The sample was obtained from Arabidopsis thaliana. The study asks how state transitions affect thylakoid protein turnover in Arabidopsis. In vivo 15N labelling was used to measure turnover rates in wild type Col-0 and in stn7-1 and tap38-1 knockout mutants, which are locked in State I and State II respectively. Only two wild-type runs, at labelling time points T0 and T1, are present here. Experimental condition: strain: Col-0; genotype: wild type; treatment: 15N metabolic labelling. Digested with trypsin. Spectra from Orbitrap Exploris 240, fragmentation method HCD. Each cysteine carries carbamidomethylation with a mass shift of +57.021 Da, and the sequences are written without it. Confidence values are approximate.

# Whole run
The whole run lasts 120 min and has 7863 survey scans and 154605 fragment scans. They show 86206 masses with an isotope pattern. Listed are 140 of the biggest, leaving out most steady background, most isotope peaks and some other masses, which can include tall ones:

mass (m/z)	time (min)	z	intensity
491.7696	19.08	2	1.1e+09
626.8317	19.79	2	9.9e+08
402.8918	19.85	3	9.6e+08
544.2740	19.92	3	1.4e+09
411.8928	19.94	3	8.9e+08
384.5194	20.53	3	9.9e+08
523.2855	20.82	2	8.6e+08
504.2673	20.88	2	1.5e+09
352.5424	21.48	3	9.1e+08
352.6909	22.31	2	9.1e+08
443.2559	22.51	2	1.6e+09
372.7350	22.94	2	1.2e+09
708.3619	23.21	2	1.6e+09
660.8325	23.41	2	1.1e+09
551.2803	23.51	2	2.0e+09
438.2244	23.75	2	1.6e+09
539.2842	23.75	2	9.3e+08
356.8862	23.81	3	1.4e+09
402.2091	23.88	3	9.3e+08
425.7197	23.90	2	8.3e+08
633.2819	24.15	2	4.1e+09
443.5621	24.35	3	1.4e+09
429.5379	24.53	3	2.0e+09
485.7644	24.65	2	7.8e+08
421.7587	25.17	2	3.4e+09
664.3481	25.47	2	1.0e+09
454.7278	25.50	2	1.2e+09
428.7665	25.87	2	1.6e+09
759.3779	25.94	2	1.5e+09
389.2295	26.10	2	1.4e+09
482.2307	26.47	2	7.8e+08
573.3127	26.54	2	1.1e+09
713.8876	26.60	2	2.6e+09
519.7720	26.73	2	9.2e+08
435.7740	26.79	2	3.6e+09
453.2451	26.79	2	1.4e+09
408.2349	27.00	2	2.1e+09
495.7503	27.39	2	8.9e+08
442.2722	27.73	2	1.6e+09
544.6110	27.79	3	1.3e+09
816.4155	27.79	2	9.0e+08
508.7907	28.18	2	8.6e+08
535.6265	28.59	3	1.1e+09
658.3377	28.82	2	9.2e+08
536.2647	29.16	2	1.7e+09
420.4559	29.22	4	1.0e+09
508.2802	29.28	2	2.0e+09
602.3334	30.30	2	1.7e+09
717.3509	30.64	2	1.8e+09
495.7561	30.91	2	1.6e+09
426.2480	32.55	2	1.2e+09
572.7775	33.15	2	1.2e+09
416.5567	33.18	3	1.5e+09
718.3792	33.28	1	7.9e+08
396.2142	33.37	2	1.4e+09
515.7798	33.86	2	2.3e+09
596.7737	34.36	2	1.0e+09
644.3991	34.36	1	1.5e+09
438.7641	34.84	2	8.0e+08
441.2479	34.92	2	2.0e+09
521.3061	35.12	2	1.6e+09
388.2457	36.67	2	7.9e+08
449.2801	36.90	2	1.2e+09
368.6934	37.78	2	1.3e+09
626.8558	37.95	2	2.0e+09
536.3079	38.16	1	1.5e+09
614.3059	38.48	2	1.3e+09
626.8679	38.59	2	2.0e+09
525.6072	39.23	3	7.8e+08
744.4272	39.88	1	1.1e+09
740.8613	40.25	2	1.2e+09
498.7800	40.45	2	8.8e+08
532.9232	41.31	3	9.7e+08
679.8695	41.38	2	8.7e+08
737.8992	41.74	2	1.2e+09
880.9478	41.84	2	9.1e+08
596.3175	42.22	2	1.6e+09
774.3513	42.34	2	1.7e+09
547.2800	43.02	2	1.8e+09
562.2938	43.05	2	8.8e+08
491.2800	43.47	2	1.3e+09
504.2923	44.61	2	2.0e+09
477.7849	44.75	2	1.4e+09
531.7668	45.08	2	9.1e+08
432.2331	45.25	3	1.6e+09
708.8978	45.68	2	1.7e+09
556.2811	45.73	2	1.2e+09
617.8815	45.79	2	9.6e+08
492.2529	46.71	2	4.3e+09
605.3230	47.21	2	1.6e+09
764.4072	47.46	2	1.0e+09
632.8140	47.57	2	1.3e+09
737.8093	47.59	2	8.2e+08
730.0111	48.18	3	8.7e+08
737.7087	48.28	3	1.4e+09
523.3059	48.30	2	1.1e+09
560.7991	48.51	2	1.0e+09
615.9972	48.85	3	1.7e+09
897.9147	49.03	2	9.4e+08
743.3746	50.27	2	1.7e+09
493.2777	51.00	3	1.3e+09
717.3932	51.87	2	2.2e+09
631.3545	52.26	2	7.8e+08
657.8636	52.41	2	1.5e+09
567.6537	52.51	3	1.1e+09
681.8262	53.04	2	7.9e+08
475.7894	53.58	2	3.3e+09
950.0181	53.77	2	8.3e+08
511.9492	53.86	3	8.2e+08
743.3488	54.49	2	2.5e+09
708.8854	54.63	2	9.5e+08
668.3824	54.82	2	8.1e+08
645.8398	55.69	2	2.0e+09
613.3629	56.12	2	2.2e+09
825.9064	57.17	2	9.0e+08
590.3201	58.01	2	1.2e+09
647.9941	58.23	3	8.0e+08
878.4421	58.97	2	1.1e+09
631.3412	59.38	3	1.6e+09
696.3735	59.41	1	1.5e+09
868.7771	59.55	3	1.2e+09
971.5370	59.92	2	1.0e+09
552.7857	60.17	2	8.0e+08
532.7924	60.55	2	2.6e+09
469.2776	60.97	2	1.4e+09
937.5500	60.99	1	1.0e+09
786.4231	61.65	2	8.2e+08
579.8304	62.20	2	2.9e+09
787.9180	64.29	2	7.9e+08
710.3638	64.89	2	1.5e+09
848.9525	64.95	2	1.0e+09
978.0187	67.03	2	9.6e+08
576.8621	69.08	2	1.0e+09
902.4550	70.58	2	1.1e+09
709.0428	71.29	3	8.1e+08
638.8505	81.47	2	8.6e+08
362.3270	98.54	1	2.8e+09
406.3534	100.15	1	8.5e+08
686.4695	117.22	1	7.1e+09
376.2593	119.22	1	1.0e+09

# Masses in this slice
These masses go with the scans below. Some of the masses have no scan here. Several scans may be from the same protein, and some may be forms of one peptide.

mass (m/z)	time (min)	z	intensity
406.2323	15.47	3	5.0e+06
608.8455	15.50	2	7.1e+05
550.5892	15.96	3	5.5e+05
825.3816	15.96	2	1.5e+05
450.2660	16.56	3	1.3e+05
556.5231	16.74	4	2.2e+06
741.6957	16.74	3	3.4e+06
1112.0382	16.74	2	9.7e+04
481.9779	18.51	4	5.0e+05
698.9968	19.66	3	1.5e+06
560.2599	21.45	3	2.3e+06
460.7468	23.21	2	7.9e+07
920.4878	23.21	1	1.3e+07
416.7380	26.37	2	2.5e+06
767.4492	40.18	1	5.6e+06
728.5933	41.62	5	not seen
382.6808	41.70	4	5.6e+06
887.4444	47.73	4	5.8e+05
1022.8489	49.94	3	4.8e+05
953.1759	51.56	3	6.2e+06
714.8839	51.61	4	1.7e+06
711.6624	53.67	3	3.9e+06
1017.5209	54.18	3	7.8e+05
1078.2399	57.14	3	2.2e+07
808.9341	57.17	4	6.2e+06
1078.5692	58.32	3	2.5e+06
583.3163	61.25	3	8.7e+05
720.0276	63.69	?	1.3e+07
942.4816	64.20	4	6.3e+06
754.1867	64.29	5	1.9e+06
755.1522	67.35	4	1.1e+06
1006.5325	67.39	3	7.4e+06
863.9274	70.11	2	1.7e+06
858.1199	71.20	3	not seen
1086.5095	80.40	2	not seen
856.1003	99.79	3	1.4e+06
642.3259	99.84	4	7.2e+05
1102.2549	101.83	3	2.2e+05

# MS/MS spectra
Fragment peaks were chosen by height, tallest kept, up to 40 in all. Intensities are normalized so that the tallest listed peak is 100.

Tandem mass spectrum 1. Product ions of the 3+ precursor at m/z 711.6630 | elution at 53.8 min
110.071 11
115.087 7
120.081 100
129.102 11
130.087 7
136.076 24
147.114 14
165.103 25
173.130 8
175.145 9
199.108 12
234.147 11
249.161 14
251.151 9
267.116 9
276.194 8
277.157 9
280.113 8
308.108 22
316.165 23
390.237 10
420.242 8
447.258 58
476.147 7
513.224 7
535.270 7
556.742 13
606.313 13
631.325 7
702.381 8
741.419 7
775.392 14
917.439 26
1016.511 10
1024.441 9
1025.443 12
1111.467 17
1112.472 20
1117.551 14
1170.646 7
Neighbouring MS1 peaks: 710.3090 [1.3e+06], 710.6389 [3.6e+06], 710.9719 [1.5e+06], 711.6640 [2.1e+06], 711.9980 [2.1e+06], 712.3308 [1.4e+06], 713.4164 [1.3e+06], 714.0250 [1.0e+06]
Leading candidate: GGPPSTSSPPRSFHEAMMMK selected as M+1
Probability correct: 60%
Peak assignments: y1 147.11, y8 1024.44, y9 1111.47, y1-H2O 129.10, y1-NH3 130.09, immonium H 110.07, immonium F 120.08, y8 isotope 1025.44, y9 isotope 1112.47

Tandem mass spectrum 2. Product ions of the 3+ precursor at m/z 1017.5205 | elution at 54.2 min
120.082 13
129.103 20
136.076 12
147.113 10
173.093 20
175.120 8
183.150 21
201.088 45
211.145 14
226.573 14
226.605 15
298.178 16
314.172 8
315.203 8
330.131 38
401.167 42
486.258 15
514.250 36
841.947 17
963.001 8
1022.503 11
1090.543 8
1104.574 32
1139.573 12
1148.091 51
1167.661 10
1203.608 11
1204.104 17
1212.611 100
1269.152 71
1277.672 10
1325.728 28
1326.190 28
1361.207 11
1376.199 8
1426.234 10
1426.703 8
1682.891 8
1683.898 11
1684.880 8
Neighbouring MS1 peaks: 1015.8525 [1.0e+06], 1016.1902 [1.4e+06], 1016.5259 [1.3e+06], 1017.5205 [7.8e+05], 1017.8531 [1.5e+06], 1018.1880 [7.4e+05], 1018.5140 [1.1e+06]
Leading candidate: AEEALIESGLNYAIVRPGGMERPTDAYK
Probability correct: 90%
Peak assignments: y1 147.11, y20^2+ 1104.57, y21^2+ 1148.09, y22^2+ 1212.61, y23^2+ 1269.15, y25^2+ 1361.21, b2 201.09, b3 330.13, b4 401.17, b5 514.25, y1-H2O 129.10, y21-NH3^2+ 1139.57, y22-H2O^2+ 1203.61, y22-NH3^2+ 1204.10, a2 173.09, a5 486.26, int(EAL) 314.17, immonium Y 136.08

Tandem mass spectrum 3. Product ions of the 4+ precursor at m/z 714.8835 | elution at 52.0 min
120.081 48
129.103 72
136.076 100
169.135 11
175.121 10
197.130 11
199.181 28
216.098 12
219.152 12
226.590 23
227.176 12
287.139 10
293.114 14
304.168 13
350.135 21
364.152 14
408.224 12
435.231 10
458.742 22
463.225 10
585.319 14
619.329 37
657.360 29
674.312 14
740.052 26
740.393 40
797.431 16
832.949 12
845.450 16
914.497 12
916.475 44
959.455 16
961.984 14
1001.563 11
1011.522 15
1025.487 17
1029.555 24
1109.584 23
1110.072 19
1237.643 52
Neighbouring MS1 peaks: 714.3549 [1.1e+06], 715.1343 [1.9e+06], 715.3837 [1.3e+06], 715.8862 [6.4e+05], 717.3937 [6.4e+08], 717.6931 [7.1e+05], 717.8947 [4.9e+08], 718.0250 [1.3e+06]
Leading candidate: MRPLSPYAIYADLKPPTSPTPASTGPK
Probability correct: 90%
Peak assignments: y7 657.36, y13 1237.64, y13^2+ 619.33, y16^2+ 797.43, y17^2+ 832.95, b5 585.32, b8 916.48, b8^2+ 458.74, b9 1029.56, y1-H2O 129.10, y8-H2O 740.39, a9 1001.56, int(YAD) 350.14, immonium Y 136.08

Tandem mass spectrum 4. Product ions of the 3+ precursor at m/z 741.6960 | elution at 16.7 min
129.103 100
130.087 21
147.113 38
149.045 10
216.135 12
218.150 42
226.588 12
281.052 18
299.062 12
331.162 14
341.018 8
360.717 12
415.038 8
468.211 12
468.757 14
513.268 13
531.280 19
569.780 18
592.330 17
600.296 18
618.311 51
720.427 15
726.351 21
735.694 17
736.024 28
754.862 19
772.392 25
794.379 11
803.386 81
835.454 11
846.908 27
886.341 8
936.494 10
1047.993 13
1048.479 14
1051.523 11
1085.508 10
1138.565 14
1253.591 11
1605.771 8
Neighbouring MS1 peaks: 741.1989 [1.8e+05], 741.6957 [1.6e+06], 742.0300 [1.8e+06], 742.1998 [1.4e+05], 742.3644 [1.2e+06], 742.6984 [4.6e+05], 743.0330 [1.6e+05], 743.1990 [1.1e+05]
Leading candidate: KSDSLSPGPTDSDTDKSSTVAK
Probability correct: 99%
Peak assignments: y1 147.11, y2 218.15, y6 592.33, y7 720.43, y7^2+ 360.72, y8 835.45, y9 936.49, y9^2+ 468.76, y10 1051.52, y11 1138.57, y11^2+ 569.78, y12 1253.59, y14^2+ 726.35, y15^2+ 754.86, y16 1605.77, y16^2+ 803.39, y17^2+ 846.91, y21^2+ 1047.99, b2 216.14, b3 331.16, b5 531.28, b6 618.31, b8 772.39, b11 1085.51, y1-H2O 129.10, y1-NH3 130.09, y16-H2O^2+ 794.38, b5-H2O 513.27, b6-H2O 600.30, prec-H2O^3+ 735.69, prec-NH3^3+ 736.02, int(PGPTD) 468.21

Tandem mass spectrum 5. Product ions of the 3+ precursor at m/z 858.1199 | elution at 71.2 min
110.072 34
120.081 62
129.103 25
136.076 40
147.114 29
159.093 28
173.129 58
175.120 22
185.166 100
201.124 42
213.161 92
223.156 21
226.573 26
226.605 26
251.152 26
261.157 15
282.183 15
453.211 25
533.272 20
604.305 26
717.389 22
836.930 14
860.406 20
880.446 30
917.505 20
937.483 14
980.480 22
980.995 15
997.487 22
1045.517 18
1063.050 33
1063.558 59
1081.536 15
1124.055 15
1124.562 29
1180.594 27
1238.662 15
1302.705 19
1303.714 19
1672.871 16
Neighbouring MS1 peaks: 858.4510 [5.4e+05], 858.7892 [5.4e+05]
Leading candidate: LVISAESISYGLQTLHDIQNENK
Probability correct: 90%
Peak assignments: y1 147.11, y2 261.16, y7 860.41, y8 997.49, y14^2+ 836.93, y15^2+ 880.45, y17^2+ 980.48, y20^2+ 1124.06, y21^2+ 1180.59, b2 213.16, b10 1063.56, y1-H2O 129.10, a2 185.17, int(IS-CO) 173.13, int(IS) 201.12, int(LH-CO) 223.16, int(LH) 251.15, immonium H 110.07, immonium Y 136.08, y20^2+ isotope 1124.56

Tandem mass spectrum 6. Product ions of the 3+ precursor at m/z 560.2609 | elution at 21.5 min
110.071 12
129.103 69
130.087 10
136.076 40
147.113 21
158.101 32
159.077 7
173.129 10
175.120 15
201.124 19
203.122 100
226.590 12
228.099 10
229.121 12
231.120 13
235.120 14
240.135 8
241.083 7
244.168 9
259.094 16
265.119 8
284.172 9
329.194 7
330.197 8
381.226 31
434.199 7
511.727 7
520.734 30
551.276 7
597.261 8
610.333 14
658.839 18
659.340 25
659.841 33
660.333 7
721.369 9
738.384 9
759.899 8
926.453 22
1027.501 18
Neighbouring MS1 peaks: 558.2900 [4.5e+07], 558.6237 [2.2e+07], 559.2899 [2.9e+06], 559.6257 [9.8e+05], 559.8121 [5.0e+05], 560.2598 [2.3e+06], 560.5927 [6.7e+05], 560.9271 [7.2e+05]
Leading candidate: MVEEYTGMQTQPHK
Probability correct: 99%
Peak assignments: y1 147.11, y2 284.17, y3 381.23, y5 610.33, y6 738.38, y8 926.45, y9 1027.50, y1-H2O 129.10, y1-NH3 130.09, y6-NH3 721.37, a2 203.12, int(TG) 159.08, int(VE-CO) 201.12, int(VE) 229.12, int(PH) 235.12, int(EE-H2O) 241.08, int(EE) 259.09, int(YT) 265.12, immonium H 110.07, immonium Y 136.08

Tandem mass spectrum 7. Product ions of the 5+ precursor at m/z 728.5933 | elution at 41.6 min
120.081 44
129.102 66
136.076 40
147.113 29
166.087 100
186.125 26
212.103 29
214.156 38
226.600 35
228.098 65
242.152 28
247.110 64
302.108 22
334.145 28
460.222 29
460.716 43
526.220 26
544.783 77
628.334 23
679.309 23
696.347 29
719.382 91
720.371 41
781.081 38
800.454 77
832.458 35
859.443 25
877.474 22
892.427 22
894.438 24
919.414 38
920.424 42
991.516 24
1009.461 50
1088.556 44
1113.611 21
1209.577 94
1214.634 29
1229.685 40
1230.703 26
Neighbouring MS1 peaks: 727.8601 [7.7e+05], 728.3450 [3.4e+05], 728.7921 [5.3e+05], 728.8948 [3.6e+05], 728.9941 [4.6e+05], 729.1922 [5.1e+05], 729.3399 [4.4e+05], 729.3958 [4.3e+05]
Leading candidate: NVKPRPLSPYASYEDLKPPTSPIPNSTTSVSPAK
Probability correct: 60%
Peak assignments: y1 147.11, y9 877.47, y10 991.52, y11 1088.56, y11^2+ 544.78, b15^2+ 859.44, b21^3+ 781.08, y1-H2O 129.10, y5-H2O^2+ 242.15, a2 186.13, immonium Y 136.08

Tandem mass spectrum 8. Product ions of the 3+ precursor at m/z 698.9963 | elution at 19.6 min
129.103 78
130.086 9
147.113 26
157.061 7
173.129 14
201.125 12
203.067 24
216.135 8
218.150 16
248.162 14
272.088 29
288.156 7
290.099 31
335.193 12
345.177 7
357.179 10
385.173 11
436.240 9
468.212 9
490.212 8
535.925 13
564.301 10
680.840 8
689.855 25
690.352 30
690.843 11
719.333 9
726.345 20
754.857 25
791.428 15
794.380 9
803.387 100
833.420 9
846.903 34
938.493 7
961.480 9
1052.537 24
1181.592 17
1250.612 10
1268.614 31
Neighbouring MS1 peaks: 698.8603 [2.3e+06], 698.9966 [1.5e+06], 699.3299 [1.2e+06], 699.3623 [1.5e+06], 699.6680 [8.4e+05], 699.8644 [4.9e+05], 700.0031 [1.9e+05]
Relative to scan 4, the neutral mass is about 128.10 Da lighter. The peaks in common include that scan's y1, y2, y14^2+, y15^2+, y16^2+ and y17^2+. Moved by the same mass: that scan's b3 to 203.07 (b2 here), b6 to 490.21 (b5 here).
Leading candidate: SDSLSPGPTDSDTDKSSTVAK
Probability correct: 90%
Peak assignments: y1 147.11, y2 218.15, y14^2+ 726.35, y15^2+ 754.86, y16^2+ 803.39, y17^2+ 846.90, b2 203.07, b3 290.10, b5 490.21, y1-H2O 129.10, y1-NH3 130.09, y2-NH3 201.13, y6-NH3^2+ 288.16, y16-H2O^2+ 794.38, b3-H2O 272.09, b4-H2O 385.17, int(KS) 216.14, int(TDK) 345.18, int(PGPTD) 468.21

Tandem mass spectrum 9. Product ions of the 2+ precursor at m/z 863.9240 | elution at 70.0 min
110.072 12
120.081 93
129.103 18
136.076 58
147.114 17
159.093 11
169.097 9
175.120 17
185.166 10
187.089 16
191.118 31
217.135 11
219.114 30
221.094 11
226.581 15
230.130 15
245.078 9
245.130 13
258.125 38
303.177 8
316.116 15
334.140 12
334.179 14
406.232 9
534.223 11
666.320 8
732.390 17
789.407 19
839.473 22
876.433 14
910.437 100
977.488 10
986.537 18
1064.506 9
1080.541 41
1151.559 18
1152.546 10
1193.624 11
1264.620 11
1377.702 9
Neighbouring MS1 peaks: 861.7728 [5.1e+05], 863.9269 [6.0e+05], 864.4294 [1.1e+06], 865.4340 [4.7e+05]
Leading candidate: AFADEIGIPFMETSAK
Probability correct: 90%
Peak assignments: y1 147.11, y4 406.23, y6 666.32, y8 910.44, y10 1080.54, y11 1193.62, b2 219.11, b5 534.22, y1-H2O 129.10, a2 191.12, int(PF-CO) 217.14, int(DE) 245.08, int(PF) 245.13, int(ADE) 316.12, int(FAD) 334.14, immonium F 120.08

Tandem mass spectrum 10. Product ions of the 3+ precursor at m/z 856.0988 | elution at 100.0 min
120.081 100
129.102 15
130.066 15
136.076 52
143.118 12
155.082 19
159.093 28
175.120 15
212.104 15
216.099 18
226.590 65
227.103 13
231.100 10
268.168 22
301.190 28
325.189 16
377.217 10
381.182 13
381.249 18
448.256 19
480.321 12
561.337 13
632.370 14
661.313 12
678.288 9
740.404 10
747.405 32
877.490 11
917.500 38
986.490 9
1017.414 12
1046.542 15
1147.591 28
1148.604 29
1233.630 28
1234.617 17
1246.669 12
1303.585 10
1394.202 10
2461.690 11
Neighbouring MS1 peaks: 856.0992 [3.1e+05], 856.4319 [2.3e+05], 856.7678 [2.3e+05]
Leading candidate: EPATLLEYSMNAVTEGIDAIATTR
Probability correct: 90%
Peak assignments: y1 175.12, y3 377.22, y4 448.26, y5 561.34, y6 632.37, y7 747.41, y9 917.50, y10 1046.54, y11 1147.59, y12 1246.67, b2 227.10, b4-H2O 381.18, b9-H2O 986.49, b12-NH3 1303.59, immonium Y 136.08, y11 isotope 1148.60

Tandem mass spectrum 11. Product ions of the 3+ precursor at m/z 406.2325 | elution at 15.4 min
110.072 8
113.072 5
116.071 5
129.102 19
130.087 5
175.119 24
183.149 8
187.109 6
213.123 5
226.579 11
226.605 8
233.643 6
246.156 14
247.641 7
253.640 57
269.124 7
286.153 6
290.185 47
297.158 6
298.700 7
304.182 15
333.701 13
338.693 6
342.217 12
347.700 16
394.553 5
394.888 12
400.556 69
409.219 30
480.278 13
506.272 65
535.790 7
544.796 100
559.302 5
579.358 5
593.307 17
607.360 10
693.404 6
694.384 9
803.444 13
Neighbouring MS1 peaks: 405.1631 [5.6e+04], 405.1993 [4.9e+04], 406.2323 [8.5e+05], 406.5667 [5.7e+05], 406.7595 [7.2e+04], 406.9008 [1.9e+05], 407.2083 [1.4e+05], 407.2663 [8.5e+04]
Leading candidate: KERPLSPYAR
Probability correct: 99%
Peak assignments: y1 175.12, y2 246.16, y3 409.22, y4 506.27, y4^2+ 253.64, y5 593.31, y5^2+ 297.16, y7 803.44, y8^2+ 480.28, y9^2+ 544.80, y9-H2O^2+ 535.79, b4-NH3^2+ 247.64, b5-NH3 607.36, b5-NH3^2+ 304.18, b6-H2O 693.40, b6-NH3 694.38, b6-NH3^2+ 347.70, prec-NH3^3+ 400.56, int(ER) 286.15

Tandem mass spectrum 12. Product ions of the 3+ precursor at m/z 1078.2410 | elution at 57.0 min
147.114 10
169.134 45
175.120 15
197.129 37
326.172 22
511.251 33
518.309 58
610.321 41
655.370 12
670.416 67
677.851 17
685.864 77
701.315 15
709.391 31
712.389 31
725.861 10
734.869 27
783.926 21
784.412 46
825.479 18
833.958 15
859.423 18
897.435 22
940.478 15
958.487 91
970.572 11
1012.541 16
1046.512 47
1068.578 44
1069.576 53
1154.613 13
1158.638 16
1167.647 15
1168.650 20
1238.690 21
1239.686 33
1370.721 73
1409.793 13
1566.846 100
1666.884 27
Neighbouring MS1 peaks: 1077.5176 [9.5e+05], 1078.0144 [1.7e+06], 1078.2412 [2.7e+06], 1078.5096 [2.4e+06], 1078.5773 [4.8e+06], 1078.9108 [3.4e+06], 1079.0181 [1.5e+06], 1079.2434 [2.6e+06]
Leading candidate: SKEVDATQVPVEANVVPVPDSTSNVPVVEVK
Probability correct: 90%
Peak assignments: y1 147.11, y6 670.42, y9 970.57, y11 1158.64, y13 1370.72, y13^2+ 685.86, y15 1566.85, y15^2+ 783.93, b8 859.42, b9 958.49, b11 1154.61, b13^2+ 677.85, b14^2+ 734.87, b15^2+ 784.41, b16 1666.88, b9-H2O 940.48, b14-H2O^2+ 725.86, int(VP-CO) 169.13, int(VP) 197.13, int(PVE) 326.17, int(PVEAN) 511.25, int(PVEANV) 610.32

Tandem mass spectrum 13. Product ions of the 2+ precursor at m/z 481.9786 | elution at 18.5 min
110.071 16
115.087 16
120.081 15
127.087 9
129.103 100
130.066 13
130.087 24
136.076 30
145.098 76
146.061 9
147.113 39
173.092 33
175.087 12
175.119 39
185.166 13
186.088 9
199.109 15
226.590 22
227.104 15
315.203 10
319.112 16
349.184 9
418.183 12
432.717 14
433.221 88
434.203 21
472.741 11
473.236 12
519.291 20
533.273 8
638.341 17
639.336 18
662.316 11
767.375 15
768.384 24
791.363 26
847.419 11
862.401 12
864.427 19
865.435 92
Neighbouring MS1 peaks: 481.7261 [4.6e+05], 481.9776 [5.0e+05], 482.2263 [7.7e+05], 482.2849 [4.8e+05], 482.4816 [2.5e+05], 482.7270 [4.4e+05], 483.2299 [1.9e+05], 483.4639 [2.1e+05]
Leading candidate: none found

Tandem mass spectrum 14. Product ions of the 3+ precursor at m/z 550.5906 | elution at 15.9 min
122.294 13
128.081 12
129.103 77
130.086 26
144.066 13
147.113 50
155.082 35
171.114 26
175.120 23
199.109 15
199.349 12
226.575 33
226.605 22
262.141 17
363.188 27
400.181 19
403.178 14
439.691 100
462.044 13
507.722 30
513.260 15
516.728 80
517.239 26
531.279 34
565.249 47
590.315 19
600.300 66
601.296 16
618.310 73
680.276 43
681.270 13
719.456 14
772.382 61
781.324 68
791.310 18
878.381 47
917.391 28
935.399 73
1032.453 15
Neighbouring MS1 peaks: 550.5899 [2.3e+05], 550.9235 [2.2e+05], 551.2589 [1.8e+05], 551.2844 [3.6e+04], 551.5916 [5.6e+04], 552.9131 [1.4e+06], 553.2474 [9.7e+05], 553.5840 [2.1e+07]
Against scan 4, the neutral mass is about 573.32 Da lighter. Recurring here: that scan's b5, b6, b8 and y1. Shifted by that mass, divided by the ion's charge: scan 4's y8 to 262.14 (y2 here), y9 to 363.19 (y3 here), y11 to 565.25 (y5 here), y12 to 680.28 (y6 here), y14^2+ to 439.69 (y8^2+ here).
Leading candidate: KSDSLSPGPTDSDTDK
Probability correct: 99%
Peak assignments: y1 147.11, y2 262.14, y3 363.19, y5 565.25, y6 680.28, y7 781.32, y8 878.38, y8^2+ 439.69, y9 935.40, y10 1032.45, y10^2+ 516.73, b5 531.28, b6 618.31, b8 772.38, y1-H2O 129.10, y1-NH3 130.09, y9-H2O 917.39, y10-H2O^2+ 507.72, b2-NH3 199.11, b4-H2O 400.18, b6-H2O 600.30, a6 590.32, int(PG) 155.08

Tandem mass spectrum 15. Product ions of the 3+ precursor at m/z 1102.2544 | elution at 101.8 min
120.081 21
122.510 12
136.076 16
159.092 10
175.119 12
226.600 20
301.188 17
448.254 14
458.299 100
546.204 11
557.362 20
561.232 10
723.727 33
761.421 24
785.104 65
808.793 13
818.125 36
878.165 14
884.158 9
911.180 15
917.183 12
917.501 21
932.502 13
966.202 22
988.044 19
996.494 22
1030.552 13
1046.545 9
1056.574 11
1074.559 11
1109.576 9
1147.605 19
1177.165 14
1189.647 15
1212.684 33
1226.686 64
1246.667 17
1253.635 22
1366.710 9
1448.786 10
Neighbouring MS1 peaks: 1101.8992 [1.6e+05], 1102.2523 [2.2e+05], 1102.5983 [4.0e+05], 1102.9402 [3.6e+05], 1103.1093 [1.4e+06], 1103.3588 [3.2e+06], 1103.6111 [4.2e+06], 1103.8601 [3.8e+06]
Against scan 10, the neutral mass is about 738.47 Da heavier. The peaks in common include scan 10's y1, y4, y9, y10, y11 and y12.
Leading candidate: AVDLIVKEPATLLEYSMNAVTEGIDAIATTR
Probability correct: 60%
Peak assignments: y1 175.12, y4 448.25, y9 917.50, y10 1046.55, y11 1147.61, y12 1246.67, immonium Y 136.08

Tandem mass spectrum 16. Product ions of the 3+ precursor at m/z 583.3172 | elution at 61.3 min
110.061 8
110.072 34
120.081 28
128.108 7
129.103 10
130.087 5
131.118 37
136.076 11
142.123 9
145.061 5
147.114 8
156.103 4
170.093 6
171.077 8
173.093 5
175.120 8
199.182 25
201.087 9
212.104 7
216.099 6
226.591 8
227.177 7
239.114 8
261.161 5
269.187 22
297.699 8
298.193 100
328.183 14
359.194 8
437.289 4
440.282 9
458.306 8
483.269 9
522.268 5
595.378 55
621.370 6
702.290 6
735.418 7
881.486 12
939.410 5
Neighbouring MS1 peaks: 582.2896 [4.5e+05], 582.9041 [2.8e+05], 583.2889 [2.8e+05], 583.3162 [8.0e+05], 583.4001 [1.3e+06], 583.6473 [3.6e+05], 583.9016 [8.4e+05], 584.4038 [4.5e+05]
Leading candidate: AEEALIESGLNYAIVR
Probability correct: 80%
Peak assignments: y1 175.12, y4 458.31, y5 621.37, y6 735.42, b2 201.09, a2 173.09, immonium Y 136.08

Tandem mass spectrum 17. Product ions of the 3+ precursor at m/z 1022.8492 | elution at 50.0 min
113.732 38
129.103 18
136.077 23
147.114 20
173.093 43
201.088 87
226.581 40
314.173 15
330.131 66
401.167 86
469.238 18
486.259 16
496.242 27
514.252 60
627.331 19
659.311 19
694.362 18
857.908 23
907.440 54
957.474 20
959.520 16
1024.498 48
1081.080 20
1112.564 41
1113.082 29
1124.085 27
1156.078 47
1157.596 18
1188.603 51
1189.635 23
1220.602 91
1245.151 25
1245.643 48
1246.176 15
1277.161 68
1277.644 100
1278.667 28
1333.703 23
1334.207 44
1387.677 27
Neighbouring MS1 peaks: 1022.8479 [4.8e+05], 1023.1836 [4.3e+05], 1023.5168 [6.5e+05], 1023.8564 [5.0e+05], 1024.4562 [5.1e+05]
Against scan 2, the neutral mass is about 15.99 Da heavier. Shared peaks include that scan's b2, b3, b4, b5 and y1. Shifted by that mass, divided by the ion's charge: that scan's y20^2+ to 1112.56, y21^2+ to 1156.08, y22^2+ to 1220.60.
Leading candidate: AEEALIESGLNYAIVRPGGM[Oxidation]ERPTDAYK
Probability correct: 90%
Peak assignments: y1 147.11, y4 496.24, y20^2+ 1112.56, y21^2+ 1156.08, y22^2+ 1220.60, b2 201.09, b3 330.13, b4 401.17, b5 514.25, b6 627.33, y1-H2O 129.10, y21-CH4SO^2+ 1124.09, y22-CH4SO^2+ 1188.60, b24-NH3^2+ 1277.64, a2 173.09, a5 486.26, int(EAL) 314.17, immonium Y 136.08

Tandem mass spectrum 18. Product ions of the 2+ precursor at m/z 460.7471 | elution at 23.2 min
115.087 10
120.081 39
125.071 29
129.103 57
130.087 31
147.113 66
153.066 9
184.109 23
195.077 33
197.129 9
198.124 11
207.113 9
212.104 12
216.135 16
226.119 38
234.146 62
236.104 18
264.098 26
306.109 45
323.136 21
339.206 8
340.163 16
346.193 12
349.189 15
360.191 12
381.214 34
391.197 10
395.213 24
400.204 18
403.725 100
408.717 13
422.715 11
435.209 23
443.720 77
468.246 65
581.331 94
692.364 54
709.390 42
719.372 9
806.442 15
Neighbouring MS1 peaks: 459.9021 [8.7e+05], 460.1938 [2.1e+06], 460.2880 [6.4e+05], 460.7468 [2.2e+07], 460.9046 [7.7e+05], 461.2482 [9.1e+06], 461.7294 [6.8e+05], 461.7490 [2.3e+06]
Leading candidate: NPQLSFSK
Probability correct: 99%
Peak assignments: y1 147.11, y2 234.15, y3 381.21, y4 468.25, y5 581.33, y6 709.39, y7 806.44, y7^2+ 403.73, b2 212.10, b3 340.16, y1-H2O 129.10, y1-NH3 130.09, y2-H2O 216.14, y6-NH3 692.36, y6-H2O^2+ 346.19, y7-NH3^2+ 395.21, b2-NH3 195.08, b3-NH3 323.14, a2 184.11, int(PQ-CO) 198.12, int(PQ) 226.12, int(PQL) 339.21, immonium F 120.08

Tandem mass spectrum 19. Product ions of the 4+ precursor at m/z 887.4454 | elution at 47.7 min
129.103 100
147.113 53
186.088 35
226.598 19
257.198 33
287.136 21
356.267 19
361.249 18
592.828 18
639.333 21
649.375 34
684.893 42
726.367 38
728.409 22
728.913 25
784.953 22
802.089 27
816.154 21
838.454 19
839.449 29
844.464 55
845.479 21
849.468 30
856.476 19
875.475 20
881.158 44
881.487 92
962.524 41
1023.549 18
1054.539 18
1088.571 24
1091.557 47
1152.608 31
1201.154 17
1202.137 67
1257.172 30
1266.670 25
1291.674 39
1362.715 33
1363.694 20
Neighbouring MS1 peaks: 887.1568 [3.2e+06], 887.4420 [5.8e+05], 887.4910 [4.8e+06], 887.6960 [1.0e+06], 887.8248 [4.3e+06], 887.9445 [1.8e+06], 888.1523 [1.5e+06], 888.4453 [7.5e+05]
Leading candidate: ANTPGIENVVISTHCQNDLGLSTANTLSGAHAGAR
Probability correct: 60%
Peak assignments: y7 639.33, y8 726.37, y9 839.45, y11 1054.54, b2 186.09, b3 287.14

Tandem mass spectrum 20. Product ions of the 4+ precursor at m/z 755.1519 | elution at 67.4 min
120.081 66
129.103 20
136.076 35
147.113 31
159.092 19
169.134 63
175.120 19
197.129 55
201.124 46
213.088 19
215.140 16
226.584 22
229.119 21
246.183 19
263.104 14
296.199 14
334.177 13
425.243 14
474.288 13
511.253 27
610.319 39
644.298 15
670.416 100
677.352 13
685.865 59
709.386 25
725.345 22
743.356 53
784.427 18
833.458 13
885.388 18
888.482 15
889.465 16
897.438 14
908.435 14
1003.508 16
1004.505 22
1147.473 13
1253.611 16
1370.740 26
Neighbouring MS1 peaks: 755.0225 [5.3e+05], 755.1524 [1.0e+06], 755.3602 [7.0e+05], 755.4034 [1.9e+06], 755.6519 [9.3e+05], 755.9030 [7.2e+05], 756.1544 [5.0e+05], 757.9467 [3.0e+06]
Against scan 12, the neutral mass is about 215.12 Da lighter. The peaks in common include scan 12's y1, y6, y13 and y13^2+. Shifted by that mass: that scan's b8 to 644.30 (b6 here), b9 to 743.36 (b7 here).
Leading candidate: EVDATQVPVEANVVPVPDSTSNVPVVEVK
Probability correct: 90%
Peak assignments: y1 147.11, y2 246.18, y4 474.29, y6 670.42, y13 1370.74, y13^2+ 685.87, y16^2+ 833.46, b2 229.12, b6 644.30, b7 743.36, b12 1253.61, y1-H2O 129.10, y13-NH3^2+ 677.35, b7-H2O 725.35, a2 201.12, int(VP-CO) 169.13, int(VP) 197.13, int(PD) 213.09, int(VPV) 296.20, int(VPVE) 425.24, int(PVEAN) 511.25, int(PVEANV) 610.32

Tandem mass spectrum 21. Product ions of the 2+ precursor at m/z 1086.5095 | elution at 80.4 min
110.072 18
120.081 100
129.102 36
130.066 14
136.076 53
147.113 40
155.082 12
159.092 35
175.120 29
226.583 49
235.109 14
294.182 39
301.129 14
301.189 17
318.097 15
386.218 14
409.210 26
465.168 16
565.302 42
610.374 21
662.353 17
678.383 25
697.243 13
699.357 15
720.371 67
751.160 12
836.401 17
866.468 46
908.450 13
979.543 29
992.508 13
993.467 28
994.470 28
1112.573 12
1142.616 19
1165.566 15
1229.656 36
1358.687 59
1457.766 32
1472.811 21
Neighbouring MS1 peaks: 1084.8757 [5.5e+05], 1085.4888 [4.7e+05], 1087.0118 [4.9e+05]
Leading candidate: FSDDSYVESYISTIGVDFK
Probability correct: 99%
Peak assignments: y1 147.11, y2 294.18, y3 409.21, y5 565.30, y6 678.38, y8 866.47, y9 979.54, y10 1142.62, y11 1229.66, y12 1358.69, y13 1457.77, b2 235.11, b4 465.17, y1-H2O 129.10, y13-H2O^2+ 720.37, b6-H2O 697.24, int(SDD) 318.10, immonium F 120.08, immonium Y 136.08

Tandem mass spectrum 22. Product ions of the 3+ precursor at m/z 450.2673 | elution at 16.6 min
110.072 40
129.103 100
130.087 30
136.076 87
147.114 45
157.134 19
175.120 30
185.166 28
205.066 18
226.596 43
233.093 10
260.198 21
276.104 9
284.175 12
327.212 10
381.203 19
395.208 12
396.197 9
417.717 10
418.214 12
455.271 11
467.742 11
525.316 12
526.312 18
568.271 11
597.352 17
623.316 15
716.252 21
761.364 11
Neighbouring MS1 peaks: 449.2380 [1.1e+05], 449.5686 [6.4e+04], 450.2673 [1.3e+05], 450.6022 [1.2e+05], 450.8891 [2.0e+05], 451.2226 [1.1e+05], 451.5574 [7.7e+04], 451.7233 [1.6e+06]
Leading candidate: RAVQAAQVLQHK
Probability correct: 98%
Peak assignments: y1 147.11, y2 284.18, y4 525.32, b3 327.21, b4 455.27, b5 526.31, b6 597.35, y1-H2O 129.10, y1-NH3 130.09, y3-NH3 395.21, immonium H 110.07

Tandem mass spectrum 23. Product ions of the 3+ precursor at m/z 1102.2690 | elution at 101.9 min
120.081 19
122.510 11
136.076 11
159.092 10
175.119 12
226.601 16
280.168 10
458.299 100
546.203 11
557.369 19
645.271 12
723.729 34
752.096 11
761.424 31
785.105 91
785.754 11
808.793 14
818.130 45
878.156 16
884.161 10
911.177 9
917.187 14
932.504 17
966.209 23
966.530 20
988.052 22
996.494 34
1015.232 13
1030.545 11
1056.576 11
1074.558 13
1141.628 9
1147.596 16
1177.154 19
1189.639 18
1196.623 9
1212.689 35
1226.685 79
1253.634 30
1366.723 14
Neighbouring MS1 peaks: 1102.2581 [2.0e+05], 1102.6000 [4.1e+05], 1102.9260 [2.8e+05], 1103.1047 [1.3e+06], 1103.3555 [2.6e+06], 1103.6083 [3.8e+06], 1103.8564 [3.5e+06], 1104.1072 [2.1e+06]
Leading candidate: AVDLIVKEPATLLEYSMNAVTEGIDAIATTR
Probability correct: 60%
Peak assignments: y1 175.12, y11 1147.60, immonium Y 136.08

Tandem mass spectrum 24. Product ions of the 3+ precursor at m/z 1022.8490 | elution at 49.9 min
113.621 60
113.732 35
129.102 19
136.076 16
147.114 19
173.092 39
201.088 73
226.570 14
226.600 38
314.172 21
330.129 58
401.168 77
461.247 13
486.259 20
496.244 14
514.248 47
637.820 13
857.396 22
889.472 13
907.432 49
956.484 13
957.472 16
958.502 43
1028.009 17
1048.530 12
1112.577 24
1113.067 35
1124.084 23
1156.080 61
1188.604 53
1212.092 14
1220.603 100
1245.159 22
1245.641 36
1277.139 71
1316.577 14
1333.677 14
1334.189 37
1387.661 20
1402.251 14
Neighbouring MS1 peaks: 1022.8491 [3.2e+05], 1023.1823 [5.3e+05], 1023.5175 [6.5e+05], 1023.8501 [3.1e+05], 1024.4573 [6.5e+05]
The same precursor as scan 17 and at about the same time. The peaks in common include that scan's b3, b4, b5, y1, y4, y20^2+, y21^2+ and y22^2+.
Leading candidate: AEEALIESGLNYAIVRPGGM[Oxidation]ERPTDAYK
Probability correct: 90%
Peak assignments: y1 147.11, y4 496.24, y20^2+ 1112.58, y21^2+ 1156.08, y22^2+ 1220.60, y23^2+ 1277.14, y24^2+ 1333.68, b2 201.09, b3 330.13, b4 401.17, b5 514.25, y1-H2O 129.10, y21-CH4SO^2+ 1124.08, y22-CH4SO^2+ 1188.60, y22-NH3^2+ 1212.09, a2 173.09, a5 486.26, int(EAL) 314.17, immonium Y 136.08, y24^2+ isotope 1334.19

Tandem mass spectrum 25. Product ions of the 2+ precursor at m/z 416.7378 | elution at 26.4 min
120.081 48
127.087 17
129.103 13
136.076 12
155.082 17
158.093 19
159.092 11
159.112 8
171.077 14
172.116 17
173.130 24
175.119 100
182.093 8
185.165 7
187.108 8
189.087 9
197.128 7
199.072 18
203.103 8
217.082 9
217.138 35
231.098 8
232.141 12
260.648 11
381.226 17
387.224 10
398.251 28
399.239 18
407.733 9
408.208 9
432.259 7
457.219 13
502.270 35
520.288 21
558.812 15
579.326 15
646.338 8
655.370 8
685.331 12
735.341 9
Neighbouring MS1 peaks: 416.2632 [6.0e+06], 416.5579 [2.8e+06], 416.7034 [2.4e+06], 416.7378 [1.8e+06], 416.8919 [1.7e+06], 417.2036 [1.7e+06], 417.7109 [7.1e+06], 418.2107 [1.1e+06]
Leading candidate: GPVFTVGR
Probability correct: 99%
Peak assignments: y1 175.12, y2 232.14, y4 432.26, y5 579.33, b2 155.08, b5 502.27, y1-NH3 158.09, a2 127.09, prec-H2O^2+ 407.73, int(PV) 197.13, immonium F 120.08

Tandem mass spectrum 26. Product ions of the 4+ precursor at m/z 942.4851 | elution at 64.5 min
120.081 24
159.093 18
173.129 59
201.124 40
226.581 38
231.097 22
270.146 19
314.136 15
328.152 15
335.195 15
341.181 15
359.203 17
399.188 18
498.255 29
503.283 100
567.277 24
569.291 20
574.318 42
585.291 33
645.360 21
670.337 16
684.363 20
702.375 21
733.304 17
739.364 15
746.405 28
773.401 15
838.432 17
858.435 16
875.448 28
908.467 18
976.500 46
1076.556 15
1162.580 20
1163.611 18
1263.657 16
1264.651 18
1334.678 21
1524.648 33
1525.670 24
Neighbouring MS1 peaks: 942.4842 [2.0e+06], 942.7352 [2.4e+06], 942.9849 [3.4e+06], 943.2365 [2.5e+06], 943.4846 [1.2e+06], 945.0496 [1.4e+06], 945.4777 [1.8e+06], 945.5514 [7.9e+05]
Leading candidate: TVTETAVATSVTETSVATSVPETAVATSVTETAAPATSK
Probability correct: 90%
Peak assignments: y3 335.20, y5 503.28, y6 574.32, y7 645.36, y8 746.41, y9 875.45, y10 976.50, y12 1162.58, y13 1263.66, y14 1334.68, b2 201.12, b7 702.38, b8 773.40, y3-H2O^2+ 159.09, y9-NH3 858.44, b6-H2O 585.29, b7-H2O 684.36, a2 173.13, int(TE) 231.10, int(PAT) 270.15, int(PET) 328.15, int(TAAP) 341.18, int(PETA) 399.19, int(PETAV) 498.26, int(PETAVA) 569.29, y13 isotope 1264.65

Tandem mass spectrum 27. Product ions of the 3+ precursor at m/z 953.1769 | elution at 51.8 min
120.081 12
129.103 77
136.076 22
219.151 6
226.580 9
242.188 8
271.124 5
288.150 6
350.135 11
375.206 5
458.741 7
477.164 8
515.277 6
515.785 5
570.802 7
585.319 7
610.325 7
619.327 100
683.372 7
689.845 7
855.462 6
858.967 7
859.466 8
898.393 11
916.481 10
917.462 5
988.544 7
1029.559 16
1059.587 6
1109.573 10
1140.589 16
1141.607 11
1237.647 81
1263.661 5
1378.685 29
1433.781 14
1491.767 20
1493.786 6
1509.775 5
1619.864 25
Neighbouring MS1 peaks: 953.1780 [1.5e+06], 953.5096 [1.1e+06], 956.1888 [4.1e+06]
Leading candidate: MRPLSPYAIYADLKPPTSPTPASTGPK selected as M+1
Probability correct: 90%
Peak assignments: y9 855.46, y12 1140.59, y12^2+ 570.80, y13 1237.65, y13^2+ 619.33, y14^2+ 683.37, b2 288.15, b5 585.32, b8 916.48, b8^2+ 458.74, b9 1029.56, b9^2+ 515.28, b11 1263.66, b12 1378.69, b12^2+ 689.85, b13 1491.77, b14 1619.86, b15^2+ 858.97, y1-H2O 129.10, y13-H2O^2+ 610.33, b2-NH3 271.12, int(LK) 242.19, int(YAD) 350.14, immonium Y 136.08, b15^2+ isotope 859.47

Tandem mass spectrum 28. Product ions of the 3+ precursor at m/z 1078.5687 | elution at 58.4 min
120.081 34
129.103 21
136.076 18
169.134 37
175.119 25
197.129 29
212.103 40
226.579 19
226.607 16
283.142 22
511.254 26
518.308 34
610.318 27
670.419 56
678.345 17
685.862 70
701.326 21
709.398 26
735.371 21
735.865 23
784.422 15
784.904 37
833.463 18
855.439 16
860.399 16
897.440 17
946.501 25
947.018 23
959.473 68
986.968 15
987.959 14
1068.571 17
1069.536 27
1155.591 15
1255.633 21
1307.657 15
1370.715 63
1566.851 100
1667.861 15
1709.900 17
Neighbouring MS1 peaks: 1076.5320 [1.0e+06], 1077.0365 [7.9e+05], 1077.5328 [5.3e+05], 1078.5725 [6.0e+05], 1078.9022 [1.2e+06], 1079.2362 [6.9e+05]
Relative to scan 12, the neutral mass is about 0.98 Da heavier. The peaks in common include that scan's y6, y13, y13^2+ and y15. Shifted by that mass, divided by the ion's charge: that scan's b8 to 860.40, b9 to 959.47, b11 to 1155.59, b13^2+ to 678.35, b14^2+ to 735.37.
Leading candidate: SKEVDATQ[Deamidated]VPVEANVVPVPDSTSNVPVVEVK
Probability correct: 80%
Peak assignments: y6 670.42, y13 1370.72, y13^2+ 685.86, y15 1566.85, y16^2+ 833.46, b8 860.40, b9 959.47, b11 1155.59, b13^2+ 678.35, b14^2+ 735.37, b15^2+ 784.90, b16 1667.86, y1-H2O 129.10, y12-H2O 1255.63, int(VP-CO) 169.13, int(VP) 197.13, int(PVEAN) 511.25

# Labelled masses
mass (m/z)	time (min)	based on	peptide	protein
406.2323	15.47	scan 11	KERPLSPYAR	TIC62
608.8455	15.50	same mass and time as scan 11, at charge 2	KERPLSPYAR	TIC62
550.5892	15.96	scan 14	KSDSLSPGPTDSDTDK	TIC62
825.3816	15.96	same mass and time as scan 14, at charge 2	KSDSLSPGPTDSDTDK	TIC62
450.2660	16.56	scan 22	RAVQAAQVLQHK	AAA+ ATPase domain-containing protein (A0A178UYB6)
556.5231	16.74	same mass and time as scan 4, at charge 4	KSDSLSPGPTDSDTDKSSTVAK	TIC62
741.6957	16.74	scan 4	KSDSLSPGPTDSDTDKSSTVAK	TIC62
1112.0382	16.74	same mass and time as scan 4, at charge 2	KSDSLSPGPTDSDTDKSSTVAK	TIC62
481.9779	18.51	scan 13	no label	-
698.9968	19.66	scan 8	SDSLSPGPTDSDTDKSSTVAK	TIC62
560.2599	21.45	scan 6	MVEEYTGMQTQPHK	IPMS1 (or a close relative)
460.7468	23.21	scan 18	NPQLSFSK	TIC62
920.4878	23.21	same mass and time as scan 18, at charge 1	NPQLSFSK	TIC62
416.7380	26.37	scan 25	GPVFTVGR	AAA+ ATPase domain-containing protein (A0A178UYB6)
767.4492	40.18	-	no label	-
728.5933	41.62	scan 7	NVKPRPLSPYASYEDLKPPTSPIPNSTTSVSPAK (uncertain)	TIC62, if the peptide is right
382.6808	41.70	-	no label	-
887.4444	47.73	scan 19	ANTPGIENVVISTHCQNDLGLSTANTLSGAHAGAR (uncertain)	IPMS1, if the peptide is right
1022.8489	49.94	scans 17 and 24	AEEALIESGLNYAIVRPGGM[Oxidation]ERPTDAYK	TIC62
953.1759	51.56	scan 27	MRPLSPYAIYADLKPPTSPTPASTGPK selected as M+1	TIC62
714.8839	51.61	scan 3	MRPLSPYAIYADLKPPTSPTPASTGPK	TIC62
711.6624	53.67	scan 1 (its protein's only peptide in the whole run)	GGPPSTSSPPRSFHEAMMMK selected as M+1 (uncertain)	RH46, if the peptide is right (rests on one peptide)
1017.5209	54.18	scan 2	AEEALIESGLNYAIVRPGGMERPTDAYK	TIC62
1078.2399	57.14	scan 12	SKEVDATQVPVEANVVPVPDSTSNVPVVEVK	TIC62
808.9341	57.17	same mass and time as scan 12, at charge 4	SKEVDATQVPVEANVVPVPDSTSNVPVVEVK	TIC62
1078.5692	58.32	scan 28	SKEVDATQ[Deamidated]VPVEANVVPVPDSTSNVPVVEVK (uncertain)	TIC62, if the peptide is right
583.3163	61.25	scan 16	AEEALIESGLNYAIVR (uncertain)	TIC62, if the peptide is right
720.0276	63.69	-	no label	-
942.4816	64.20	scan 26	TVTETAVATSVTETSVATSVPETAVATSVTETAAPATSK	TIC62
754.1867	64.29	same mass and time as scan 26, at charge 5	TVTETAVATSVTETSVATSVPETAVATSVTETAAPATSK	TIC62
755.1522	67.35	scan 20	EVDATQVPVEANVVPVPDSTSNVPVVEVK	TIC62
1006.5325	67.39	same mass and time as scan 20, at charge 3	EVDATQVPVEANVVPVPDSTSNVPVVEVK	TIC62
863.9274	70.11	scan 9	AFADEIGIPFMETSAK	RABD2A
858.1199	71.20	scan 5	LVISAESISYGLQTLHDIQNENK	AAA+ ATPase domain-containing protein (A0A178UYB6)
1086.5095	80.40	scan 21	FSDDSYVESYISTIGVDFK	RABD2A
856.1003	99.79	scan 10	EPATLLEYSMNAVTEGIDAIATTR	IPMS1 (or a close relative)
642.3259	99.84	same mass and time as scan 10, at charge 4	EPATLLEYSMNAVTEGIDAIATTR	IPMS1 (or a close relative)
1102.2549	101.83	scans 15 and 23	AVDLIVKEPATLLEYSMNAVTEGIDAIATTR (uncertain)	IPMS1 (or a close relative), if the peptide is right

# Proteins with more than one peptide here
- Scans 2, 3, 4, 8, 11, 12, 14, 17, 18, 20, 24, 26 and 27: 10 peptides of Protein TIC 62, chloroplastic (TIC62, Q8H0U5). These scans cover residues 237-264, 297-304, 405-435, 441-450 and 469-556 of its 641 residues. Scans 7, 16 and 28 may belong here too.
- Scans 5, 22 and 25: 3 peptides of AAA+ ATPase domain-containing protein (At4g02480, A0A178UYB6). These scans cover residues 162-169, 565-576 and 907-929 of its 1265 residues.
- Scans 6 and 10: 2 peptides of 2-isopropylmalate synthase 1, chloroplastic (IPMS1, Q9LPR4). These scans cover residues 367-380 and 540-563 of its 631 residues. Each could also come from a close relative. Scans 15, 19 and 23 may belong here too.
- Scans 9 and 21: 2 peptides of Ras-related protein RABD2a (RABD2A, P28188). These scans cover residues 28-46 and 138-153 of its 203 residues.